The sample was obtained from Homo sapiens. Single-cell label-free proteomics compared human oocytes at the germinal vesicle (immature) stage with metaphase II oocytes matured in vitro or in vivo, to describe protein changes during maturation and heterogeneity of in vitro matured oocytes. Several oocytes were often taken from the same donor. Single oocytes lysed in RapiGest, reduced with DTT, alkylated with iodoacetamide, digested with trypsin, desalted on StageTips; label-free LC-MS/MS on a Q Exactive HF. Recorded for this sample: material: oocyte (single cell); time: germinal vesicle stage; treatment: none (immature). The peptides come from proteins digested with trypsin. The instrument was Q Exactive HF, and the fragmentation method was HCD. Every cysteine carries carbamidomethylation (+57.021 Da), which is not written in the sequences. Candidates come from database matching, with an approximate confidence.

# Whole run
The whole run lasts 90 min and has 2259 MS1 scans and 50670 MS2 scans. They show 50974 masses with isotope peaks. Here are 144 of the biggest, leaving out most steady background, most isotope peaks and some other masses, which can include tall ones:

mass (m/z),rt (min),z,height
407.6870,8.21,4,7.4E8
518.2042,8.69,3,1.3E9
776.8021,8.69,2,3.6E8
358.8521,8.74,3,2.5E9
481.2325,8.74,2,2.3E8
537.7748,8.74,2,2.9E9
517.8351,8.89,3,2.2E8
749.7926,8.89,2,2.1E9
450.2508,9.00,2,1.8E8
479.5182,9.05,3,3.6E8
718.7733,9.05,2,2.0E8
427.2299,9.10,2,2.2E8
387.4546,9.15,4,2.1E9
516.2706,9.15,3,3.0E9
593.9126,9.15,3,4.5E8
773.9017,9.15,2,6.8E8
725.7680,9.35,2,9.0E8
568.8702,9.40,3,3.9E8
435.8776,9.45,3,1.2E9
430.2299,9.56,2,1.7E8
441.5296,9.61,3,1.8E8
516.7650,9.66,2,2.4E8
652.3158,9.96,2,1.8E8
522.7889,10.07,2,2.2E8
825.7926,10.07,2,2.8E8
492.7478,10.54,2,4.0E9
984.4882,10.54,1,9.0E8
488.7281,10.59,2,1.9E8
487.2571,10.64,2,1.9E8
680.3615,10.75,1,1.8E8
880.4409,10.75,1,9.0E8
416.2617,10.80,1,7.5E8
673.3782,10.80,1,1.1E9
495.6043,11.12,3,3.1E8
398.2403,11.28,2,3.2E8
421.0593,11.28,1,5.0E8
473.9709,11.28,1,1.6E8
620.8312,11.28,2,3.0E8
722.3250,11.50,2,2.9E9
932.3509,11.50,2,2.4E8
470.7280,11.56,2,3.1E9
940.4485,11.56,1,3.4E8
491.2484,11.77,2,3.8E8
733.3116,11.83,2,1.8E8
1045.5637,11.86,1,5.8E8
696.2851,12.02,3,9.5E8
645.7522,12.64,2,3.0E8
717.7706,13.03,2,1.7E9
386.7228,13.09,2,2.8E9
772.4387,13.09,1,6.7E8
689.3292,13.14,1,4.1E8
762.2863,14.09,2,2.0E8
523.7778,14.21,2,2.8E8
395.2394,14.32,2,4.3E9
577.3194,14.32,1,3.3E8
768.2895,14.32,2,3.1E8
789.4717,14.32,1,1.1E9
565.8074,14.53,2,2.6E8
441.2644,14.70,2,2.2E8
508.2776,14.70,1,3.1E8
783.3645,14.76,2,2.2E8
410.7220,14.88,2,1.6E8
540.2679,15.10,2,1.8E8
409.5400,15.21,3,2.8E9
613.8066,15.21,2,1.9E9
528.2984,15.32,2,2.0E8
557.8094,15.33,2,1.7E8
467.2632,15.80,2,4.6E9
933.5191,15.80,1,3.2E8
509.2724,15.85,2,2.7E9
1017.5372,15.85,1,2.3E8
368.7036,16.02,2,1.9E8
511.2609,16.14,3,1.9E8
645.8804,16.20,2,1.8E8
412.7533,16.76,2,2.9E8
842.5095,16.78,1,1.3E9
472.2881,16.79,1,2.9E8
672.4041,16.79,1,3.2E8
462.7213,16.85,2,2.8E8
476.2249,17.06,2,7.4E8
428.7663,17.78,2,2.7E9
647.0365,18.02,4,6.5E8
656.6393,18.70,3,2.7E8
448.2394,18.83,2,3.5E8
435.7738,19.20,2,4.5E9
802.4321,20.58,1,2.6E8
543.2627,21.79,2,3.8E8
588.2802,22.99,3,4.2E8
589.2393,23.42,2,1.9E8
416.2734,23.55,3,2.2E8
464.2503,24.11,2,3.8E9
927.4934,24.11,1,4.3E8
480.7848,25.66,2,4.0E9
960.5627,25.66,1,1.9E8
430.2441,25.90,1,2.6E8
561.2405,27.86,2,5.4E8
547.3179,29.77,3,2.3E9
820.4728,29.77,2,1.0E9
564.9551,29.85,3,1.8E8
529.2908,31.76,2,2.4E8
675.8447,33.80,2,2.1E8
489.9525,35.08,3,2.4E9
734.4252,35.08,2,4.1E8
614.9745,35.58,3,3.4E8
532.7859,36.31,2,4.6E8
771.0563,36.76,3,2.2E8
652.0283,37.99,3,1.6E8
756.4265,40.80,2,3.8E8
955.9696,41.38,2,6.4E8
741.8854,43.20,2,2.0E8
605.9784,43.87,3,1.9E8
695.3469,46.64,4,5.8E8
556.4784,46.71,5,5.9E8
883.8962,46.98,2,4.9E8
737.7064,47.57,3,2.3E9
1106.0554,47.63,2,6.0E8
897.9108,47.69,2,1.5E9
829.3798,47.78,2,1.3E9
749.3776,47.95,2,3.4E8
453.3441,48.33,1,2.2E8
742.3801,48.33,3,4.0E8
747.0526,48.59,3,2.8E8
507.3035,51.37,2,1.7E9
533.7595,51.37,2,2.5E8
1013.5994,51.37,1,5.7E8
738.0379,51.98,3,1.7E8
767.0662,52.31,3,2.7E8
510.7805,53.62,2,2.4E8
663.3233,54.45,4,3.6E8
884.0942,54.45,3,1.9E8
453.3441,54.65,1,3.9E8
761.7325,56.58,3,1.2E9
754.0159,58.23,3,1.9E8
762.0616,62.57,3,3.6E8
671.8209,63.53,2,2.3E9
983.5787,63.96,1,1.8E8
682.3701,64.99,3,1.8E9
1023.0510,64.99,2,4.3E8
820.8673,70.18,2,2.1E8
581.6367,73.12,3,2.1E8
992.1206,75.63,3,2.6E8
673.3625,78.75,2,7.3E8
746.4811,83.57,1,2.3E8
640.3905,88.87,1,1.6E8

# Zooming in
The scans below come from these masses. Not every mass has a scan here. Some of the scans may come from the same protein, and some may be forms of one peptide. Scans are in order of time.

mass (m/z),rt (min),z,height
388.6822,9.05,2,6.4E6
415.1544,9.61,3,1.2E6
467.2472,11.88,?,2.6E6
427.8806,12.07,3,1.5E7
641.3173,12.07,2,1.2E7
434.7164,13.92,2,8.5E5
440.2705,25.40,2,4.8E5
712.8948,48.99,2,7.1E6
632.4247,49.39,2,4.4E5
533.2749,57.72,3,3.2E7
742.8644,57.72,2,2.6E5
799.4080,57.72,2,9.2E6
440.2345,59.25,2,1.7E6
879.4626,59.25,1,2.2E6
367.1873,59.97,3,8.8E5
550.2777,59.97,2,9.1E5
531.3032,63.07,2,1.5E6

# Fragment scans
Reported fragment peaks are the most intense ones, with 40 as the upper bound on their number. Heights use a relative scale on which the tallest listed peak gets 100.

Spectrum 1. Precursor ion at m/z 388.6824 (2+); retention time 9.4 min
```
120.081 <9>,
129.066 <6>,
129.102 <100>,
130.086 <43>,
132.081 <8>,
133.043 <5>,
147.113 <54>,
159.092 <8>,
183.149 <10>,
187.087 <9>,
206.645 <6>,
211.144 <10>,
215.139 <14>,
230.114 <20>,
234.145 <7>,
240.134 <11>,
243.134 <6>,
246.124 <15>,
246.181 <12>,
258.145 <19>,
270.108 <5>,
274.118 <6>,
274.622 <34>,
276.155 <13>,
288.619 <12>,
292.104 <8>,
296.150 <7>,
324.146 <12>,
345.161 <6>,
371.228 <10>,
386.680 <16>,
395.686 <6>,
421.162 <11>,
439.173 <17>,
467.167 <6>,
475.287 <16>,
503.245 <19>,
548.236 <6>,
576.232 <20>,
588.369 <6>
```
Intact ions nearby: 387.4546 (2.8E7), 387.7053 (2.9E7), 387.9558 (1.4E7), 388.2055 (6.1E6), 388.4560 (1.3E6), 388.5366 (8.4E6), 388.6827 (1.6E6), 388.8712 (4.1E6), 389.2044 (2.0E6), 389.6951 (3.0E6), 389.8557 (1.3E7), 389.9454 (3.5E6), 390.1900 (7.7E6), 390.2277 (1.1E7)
Ranked matches:
  SWPGDSK	fairly high
From: NACHT, LRR and PYD domains-containing protein 2 (NLRP2, Q9NX02)
Assignments: 147.113 is y1; 234.145 is y2; 503.245 is y5; 345.161 is y6(2+); 274.118 is b2; 129.102 is y1-18; 130.086 is y1-17; 246.124 is a2; 270.108 is int. PGD; 159.092 is Imm-W
Likely also present: HWDHLTQVK, 3+, precursor 388.54. Ions: 246.181 is y2; 324.146 is b2; 439.173 is b3; 475.287 is y4; 576.232 is b4; 588.369 is y5

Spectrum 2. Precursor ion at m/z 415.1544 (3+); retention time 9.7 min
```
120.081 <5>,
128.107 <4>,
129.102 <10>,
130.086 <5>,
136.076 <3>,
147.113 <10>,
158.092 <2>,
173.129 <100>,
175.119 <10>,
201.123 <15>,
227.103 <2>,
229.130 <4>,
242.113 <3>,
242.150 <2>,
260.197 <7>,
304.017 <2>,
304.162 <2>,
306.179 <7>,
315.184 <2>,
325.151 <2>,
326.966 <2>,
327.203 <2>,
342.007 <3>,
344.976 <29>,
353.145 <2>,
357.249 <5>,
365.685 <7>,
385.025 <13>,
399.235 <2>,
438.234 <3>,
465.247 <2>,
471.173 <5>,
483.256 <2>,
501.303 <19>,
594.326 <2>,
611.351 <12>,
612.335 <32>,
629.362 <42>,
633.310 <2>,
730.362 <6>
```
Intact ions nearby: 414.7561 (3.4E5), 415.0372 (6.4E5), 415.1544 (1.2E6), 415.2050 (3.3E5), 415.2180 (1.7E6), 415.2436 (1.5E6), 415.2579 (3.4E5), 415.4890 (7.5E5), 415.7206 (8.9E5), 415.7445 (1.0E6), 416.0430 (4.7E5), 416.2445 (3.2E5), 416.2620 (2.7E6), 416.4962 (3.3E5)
Ranked matches: unassigned

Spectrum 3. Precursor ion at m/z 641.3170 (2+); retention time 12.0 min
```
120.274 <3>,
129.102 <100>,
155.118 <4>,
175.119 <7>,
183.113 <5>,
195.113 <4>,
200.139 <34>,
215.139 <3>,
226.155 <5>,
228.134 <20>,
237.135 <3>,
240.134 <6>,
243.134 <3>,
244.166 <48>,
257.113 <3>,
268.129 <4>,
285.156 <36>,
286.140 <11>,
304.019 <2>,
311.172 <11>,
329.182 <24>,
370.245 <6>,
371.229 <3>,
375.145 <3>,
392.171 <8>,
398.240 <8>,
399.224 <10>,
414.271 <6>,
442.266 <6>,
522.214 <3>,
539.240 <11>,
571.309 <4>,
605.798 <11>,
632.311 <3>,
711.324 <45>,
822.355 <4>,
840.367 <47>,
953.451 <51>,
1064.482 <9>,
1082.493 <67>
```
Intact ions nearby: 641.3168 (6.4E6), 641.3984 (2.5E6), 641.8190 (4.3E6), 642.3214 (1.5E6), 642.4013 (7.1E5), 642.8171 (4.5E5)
Ranked matches:
  AKELEATFGCR	high
From: NACHT, LRR and PYD domains-containing protein 2 (NLRP2, Q9NX02) (or a close relative)
Assignments: 175.119 is y1; 392.171 is y3; 539.240 is y4; 711.324 is y6; 840.367 is y7; 953.451 is y8; 1082.493 is y9; 605.798 is y10(2+); 200.139 is b2; 329.182 is b3; 442.266 is b4; 571.309 is b5; 375.145 is y3-17; 522.214 is y4-17; 822.355 is y7-18; 1064.482 is y9-18; 183.113 is b2-17; 311.172 is b3-18; 414.271 is a4; 632.311 is p-18(2+); 215.139 is int. EL-28; 243.134 is int. EL; 371.229 is int. KEL

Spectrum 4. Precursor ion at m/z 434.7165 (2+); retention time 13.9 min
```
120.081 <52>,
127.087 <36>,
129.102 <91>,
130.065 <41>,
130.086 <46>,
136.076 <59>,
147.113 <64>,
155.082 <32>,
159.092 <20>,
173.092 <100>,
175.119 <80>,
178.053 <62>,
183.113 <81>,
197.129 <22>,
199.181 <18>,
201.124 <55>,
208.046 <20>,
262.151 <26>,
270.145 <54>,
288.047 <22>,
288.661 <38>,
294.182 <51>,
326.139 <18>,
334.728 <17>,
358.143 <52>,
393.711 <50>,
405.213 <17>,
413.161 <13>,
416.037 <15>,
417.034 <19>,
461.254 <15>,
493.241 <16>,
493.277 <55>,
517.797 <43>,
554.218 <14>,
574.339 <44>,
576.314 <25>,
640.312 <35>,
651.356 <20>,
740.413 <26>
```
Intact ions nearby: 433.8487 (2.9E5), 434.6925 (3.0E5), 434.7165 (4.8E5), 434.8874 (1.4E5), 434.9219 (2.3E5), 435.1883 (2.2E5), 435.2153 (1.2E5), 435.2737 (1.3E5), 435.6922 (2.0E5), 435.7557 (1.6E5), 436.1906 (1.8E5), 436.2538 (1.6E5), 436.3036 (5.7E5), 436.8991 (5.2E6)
Ranked matches:
  EVM[Oxidation]AQFK	high
From: NACHT, LRR and PYD domains-containing protein 2 (NLRP2, Q9NX02)
Assignments: 147.113 is y1; 294.182 is y2; 493.277 is y4; 640.312 is y5; 129.102 is y1-18; 130.086 is y1-17; 405.213 is y3-17; 576.314 is y5-64; 358.143 is b3-18; 201.124 is a2; 120.081 is Imm-F

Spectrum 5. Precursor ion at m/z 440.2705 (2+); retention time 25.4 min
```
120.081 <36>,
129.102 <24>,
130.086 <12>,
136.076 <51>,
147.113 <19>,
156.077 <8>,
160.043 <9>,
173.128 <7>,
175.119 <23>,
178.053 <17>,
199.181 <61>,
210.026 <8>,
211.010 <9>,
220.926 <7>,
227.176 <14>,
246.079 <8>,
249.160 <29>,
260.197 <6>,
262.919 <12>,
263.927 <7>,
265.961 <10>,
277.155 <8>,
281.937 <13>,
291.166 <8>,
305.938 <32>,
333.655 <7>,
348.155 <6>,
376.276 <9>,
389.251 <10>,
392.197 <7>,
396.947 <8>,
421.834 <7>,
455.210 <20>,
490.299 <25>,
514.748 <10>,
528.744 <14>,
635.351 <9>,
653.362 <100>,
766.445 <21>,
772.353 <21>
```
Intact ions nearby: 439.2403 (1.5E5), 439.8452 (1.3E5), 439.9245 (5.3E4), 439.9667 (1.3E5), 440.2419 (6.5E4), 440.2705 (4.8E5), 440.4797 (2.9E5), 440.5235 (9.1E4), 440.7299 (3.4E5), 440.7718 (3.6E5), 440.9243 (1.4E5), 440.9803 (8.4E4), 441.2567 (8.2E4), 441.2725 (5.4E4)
Ranked matches:
  LLYTTLR	high
From: NACHT, LRR and PYD domains-containing protein 2 (NLRP2, Q9NX02)
Assignments: 175.119 is y1; 389.251 is y3; 490.299 is y4; 653.362 is y5; 766.445 is y6; 227.176 is b2; 635.351 is y5-18; 199.181 is a2; 249.160 is int. LY-28; 277.155 is int. LY; 136.076 is Imm-Y

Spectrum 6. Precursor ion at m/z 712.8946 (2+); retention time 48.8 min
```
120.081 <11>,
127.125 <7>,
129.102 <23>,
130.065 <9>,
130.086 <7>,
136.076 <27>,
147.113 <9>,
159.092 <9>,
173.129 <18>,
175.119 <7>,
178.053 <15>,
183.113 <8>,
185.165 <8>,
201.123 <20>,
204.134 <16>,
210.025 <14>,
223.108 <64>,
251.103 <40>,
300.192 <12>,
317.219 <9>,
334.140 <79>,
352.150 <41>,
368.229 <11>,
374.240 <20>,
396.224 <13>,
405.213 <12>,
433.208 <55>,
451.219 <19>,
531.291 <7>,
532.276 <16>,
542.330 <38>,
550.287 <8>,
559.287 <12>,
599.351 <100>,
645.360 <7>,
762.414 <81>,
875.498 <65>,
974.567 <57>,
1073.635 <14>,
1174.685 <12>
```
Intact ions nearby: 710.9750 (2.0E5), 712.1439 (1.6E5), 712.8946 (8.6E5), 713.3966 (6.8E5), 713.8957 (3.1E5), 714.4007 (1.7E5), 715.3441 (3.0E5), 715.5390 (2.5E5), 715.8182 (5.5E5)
Ranked matches:
  SYTVVLYGPAGLGK	high
From: NACHT, LRR and PYD domains-containing protein 2 (NLRP2, Q9NX02)
Assignments: 147.113 is y1; 204.134 is y2; 317.219 is y3; 374.240 is y4; 542.330 is y6; 599.351 is y7; 762.414 is y8; 875.498 is y9; 974.567 is y10; 1073.635 is y11; 1174.685 is y12; 251.103 is b2; 352.150 is b3; 451.219 is b4; 550.287 is b5; 129.102 is y1-18; 130.086 is y1-17; 300.192 is y3-17; 334.140 is b3-18; 433.208 is b4-18; 532.276 is b5-18; 645.360 is b6-18; 223.108 is a2; 173.129 is int. TV-28; 183.113 is int. TV-18; 201.123 is int. TV; 396.224 is int. PAGLG; 136.076 is Imm-Y

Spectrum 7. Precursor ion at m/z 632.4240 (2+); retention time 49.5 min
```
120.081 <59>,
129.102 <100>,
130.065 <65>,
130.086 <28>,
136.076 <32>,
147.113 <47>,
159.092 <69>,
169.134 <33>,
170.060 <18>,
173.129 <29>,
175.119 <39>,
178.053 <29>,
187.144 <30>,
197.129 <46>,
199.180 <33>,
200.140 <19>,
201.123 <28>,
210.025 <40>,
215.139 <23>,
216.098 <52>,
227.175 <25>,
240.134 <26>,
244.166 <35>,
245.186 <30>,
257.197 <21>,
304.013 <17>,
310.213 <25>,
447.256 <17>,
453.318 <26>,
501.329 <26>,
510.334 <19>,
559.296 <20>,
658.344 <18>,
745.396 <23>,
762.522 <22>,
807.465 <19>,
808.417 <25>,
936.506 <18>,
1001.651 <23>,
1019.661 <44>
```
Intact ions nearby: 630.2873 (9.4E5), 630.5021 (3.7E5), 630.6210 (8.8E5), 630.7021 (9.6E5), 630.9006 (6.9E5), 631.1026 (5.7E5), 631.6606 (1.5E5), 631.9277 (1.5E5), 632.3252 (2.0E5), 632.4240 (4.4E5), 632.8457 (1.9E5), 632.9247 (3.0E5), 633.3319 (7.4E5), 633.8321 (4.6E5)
Ranked matches:
  KKPVPVLLGSLL	medium
From: NACHT, LRR and PYD domains-containing protein 2 (NLRP2, Q9NX02) (or a close relative), if the peptide is right
Assignments: 245.186 is y2; 257.197 is b2; 453.318 is b4; 762.522 is b7; 1019.661 is b10; 510.334 is b10(2+); 227.175 is y2-18; 1001.651 is b10-18; 501.329 is b10-18(2+)

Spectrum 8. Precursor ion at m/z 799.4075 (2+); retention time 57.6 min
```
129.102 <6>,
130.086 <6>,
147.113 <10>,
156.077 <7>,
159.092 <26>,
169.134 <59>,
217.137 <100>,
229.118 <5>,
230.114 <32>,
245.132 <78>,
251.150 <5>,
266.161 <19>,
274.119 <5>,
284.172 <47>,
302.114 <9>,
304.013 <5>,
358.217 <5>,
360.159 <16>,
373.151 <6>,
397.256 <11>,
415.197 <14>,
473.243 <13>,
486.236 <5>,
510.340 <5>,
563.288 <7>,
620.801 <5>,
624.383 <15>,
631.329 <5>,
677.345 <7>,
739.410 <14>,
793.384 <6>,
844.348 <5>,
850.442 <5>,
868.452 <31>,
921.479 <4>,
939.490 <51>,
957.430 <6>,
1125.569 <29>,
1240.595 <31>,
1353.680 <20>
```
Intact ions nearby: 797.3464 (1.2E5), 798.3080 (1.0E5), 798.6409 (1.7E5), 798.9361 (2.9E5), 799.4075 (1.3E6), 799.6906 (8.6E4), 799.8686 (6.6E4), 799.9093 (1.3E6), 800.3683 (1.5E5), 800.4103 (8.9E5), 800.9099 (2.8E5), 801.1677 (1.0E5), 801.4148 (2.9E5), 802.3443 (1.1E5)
Ranked matches:
  LMLDWAEDNLIHK	high
From: NACHT, LRR and PYD domains-containing protein 2 (NLRP2, Q9NX02)
Assignments: 147.113 is y1; 284.172 is y2; 397.256 is y3; 510.340 is y4; 624.383 is y5; 739.410 is y6; 868.452 is y7; 939.490 is y8; 1125.569 is y9; 563.288 is y9(2+); 1240.595 is y10; 620.801 is y10(2+); 1353.680 is y11; 677.345 is y11(2+); 245.132 is b2; 358.217 is b3; 473.243 is b4; 129.102 is y1-18; 130.086 is y1-17; 266.161 is y2-18; 850.442 is y7-18; 921.479 is y8-18; 217.137 is a2; 229.118 is int. LD; 251.150 is int. IH; 274.119 is int. DW-28; 302.114 is int. DW; 360.159 is int. MLD; 373.151 is int. DWA; 415.197 is int. LDW; 486.236 is int. LDWA; 159.092 is Imm-W

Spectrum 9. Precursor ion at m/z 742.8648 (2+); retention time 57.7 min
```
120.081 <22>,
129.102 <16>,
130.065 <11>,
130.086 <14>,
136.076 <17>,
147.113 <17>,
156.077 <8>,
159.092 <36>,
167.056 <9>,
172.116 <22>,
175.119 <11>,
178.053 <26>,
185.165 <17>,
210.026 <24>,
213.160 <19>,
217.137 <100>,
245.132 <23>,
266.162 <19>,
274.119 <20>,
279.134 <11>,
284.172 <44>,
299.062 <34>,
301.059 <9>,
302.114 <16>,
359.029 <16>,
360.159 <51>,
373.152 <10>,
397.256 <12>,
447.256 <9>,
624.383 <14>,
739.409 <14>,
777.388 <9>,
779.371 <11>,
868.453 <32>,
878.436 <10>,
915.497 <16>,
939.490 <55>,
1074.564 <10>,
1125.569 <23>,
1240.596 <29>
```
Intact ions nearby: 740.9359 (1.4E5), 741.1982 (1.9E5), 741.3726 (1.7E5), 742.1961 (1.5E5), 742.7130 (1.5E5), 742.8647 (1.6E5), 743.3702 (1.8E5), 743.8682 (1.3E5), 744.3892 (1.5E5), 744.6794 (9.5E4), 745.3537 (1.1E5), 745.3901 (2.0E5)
Compared with scan 8, the neutral mass is about 113.09 Da lighter. The two peak together, so the shorter may have broken off the longer in the ion source. Recurring here: that scan's y2, y3, y5, y6, y7, y8, y9 and y10. Moved by the same mass: that scan's b3 to 245.132 (b2 here), b4 to 360.159 (b3 here).
Ranked matches:
  MLDWAEDNLIHK	high
From: NACHT, LRR and PYD domains-containing protein 2 (NLRP2, Q9NX02)
Assignments: 147.113 is y1; 284.172 is y2; 397.256 is y3; 624.383 is y5; 739.409 is y6; 868.453 is y7; 939.490 is y8; 1125.569 is y9; 1240.596 is y10; 245.132 is b2; 360.159 is b3; 129.102 is y1-18; 130.086 is y1-17; 266.162 is y2-18; 217.137 is a2; 274.119 is int. DW-28; 302.114 is int. DW; 373.152 is int. DWA; 159.092 is Imm-W

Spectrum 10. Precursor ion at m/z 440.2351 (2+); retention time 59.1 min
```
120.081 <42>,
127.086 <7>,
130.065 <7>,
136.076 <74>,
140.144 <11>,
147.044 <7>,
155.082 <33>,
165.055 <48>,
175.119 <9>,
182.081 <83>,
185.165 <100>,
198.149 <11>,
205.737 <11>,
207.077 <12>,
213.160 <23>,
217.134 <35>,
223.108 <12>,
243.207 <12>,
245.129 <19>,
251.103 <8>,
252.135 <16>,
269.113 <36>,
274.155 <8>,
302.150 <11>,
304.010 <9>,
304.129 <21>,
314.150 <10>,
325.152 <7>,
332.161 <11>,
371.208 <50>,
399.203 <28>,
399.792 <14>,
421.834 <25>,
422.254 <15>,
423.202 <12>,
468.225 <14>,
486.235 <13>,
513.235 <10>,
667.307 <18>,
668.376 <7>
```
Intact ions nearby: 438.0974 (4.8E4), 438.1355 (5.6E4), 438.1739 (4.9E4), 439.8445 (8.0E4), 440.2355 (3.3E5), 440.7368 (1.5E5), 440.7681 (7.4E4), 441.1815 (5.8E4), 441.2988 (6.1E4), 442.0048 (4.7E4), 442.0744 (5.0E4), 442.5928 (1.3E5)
Ranked matches:
  VLPGPFSY	fairly high
From: NACHT, LRR and PYD domains-containing protein 2 (NLRP2, Q9NX02)
Assignments: 182.081 is y1; 269.113 is y2; 513.235 is y4; 667.307 is y6; 213.160 is b2; 251.103 is y2-18; 185.165 is a2; 127.086 is int. PG-28; 155.082 is int. PG; 217.134 is int. PF-28; 245.129 is int. PF; 252.135 is int. PGP; 302.150 is int. GPF; 314.150 is int. PFS-18; 332.161 is int. PFS; 399.203 is int. PGPF; 486.235 is int. PGPFS; 120.081 is Imm-F; 136.076 is Imm-Y

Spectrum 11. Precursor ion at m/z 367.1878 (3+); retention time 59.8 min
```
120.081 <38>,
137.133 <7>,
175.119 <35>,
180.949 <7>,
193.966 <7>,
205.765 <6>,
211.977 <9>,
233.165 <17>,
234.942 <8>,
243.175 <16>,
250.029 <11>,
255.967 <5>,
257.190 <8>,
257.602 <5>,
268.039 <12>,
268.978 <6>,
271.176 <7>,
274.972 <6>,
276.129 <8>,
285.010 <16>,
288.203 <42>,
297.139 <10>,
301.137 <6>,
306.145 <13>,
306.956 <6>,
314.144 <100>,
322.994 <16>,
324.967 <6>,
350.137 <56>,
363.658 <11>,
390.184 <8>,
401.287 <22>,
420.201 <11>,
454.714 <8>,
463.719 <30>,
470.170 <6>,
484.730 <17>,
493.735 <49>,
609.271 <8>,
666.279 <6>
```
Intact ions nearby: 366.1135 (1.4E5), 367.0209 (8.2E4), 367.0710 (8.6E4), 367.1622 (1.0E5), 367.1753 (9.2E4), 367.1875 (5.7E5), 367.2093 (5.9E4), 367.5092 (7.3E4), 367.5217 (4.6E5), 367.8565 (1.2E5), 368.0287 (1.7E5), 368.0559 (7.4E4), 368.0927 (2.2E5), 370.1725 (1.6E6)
Ranked matches:
  LFLDGDILR with a calcium ion in place of two protons (+37.947 Da); the site is not settled	fairly high
From: NACHT, LRR and PYD domains-containing protein 2 (NLRP2, Q9NX02) (or a close relative)
Assignments: 175.119 is y1; 288.203 is y2; 401.287 is y3; 306.145 is y5(2+); 363.658 is y6(2+); 420.201 is y7(2+); 493.735 is y8(2+); 271.176 is y2-17; 297.139 is y5-18(2+); 484.730 is y8-18(2+); 233.165 is a2; 120.081 is Imm-F

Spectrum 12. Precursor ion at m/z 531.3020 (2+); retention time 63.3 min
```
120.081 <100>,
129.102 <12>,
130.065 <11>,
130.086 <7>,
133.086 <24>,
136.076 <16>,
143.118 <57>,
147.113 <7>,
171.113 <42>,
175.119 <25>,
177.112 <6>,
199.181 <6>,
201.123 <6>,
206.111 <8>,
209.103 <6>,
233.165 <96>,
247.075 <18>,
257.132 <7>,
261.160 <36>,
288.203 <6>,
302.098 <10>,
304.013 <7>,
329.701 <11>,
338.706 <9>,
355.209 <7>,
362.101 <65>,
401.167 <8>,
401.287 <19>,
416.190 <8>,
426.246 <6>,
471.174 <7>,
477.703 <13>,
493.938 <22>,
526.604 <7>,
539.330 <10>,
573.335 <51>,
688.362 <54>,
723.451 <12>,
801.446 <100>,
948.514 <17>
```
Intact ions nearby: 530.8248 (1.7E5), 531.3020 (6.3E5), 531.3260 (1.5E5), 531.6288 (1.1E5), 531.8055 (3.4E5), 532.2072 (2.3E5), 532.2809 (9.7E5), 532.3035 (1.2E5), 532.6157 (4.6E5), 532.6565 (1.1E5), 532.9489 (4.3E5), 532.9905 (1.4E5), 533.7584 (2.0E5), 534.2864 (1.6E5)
Compared with scan 11, the neutral mass is about 37.95 Da lighter. Recurring here: scan 11's y1, y2 and y3.
Ranked matches:
  LFLDGDILR	high
From: NACHT, LRR and PYD domains-containing protein 2 (NLRP2, Q9NX02) (or a close relative)
Assignments: 175.119 is y1; 288.203 is y2; 401.287 is y3; 573.335 is y5; 688.362 is y6; 801.446 is y7; 948.514 is y8; 261.160 is b2; 233.165 is a2; 401.167 is int. LDGD; 120.081 is Imm-F

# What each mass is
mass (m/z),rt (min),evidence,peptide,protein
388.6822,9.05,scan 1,SWPGDSK,NLRP2
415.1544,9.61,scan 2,unknown,-
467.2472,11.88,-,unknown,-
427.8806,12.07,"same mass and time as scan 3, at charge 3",AKELEATFGCR,NLRP2 (or a close relative)
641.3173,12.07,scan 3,AKELEATFGCR,NLRP2 (or a close relative)
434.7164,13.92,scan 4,EVM[Oxidation]AQFK,NLRP2
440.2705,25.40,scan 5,LLYTTLR,NLRP2
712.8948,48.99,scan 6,SYTVVLYGPAGLGK,NLRP2
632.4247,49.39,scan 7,KKPVPVLLGSLL (uncertain),"NLRP2 (or a close relative), if the peptide is right"
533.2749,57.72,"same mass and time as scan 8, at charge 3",LMLDWAEDNLIHK,NLRP2
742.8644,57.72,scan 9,MLDWAEDNLIHK,NLRP2
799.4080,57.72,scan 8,LMLDWAEDNLIHK,NLRP2
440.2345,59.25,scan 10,VLPGPFSY,NLRP2
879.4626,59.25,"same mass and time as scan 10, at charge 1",VLPGPFSY,NLRP2
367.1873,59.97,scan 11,"LFLDGDILR and a calcium ion in place of two protons (+37.947 Da), position not fixed by the fragments",NLRP2 (or a close relative)
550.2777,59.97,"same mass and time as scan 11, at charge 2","LFLDGDILR and a calcium ion in place of two protons (+37.947 Da), position not fixed by the fragments",NLRP2 (or a close relative)
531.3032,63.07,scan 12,LFLDGDILR,NLRP2 (or a close relative)

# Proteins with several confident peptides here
- Scans 1, 3, 4, 5, 6, 8, 9, 10, 11 and 12: 9 peptides of NACHT, LRR and PYD domains-containing protein 2 (NLRP2, Q9NX02). These scans cover residues 174-180, 200-219, 226-238, 482-490, 566-576, 620-626 and 830-836 of its 1062 residues. 2 of the peptides could also come from a close relative. Scan 7 may belong here too.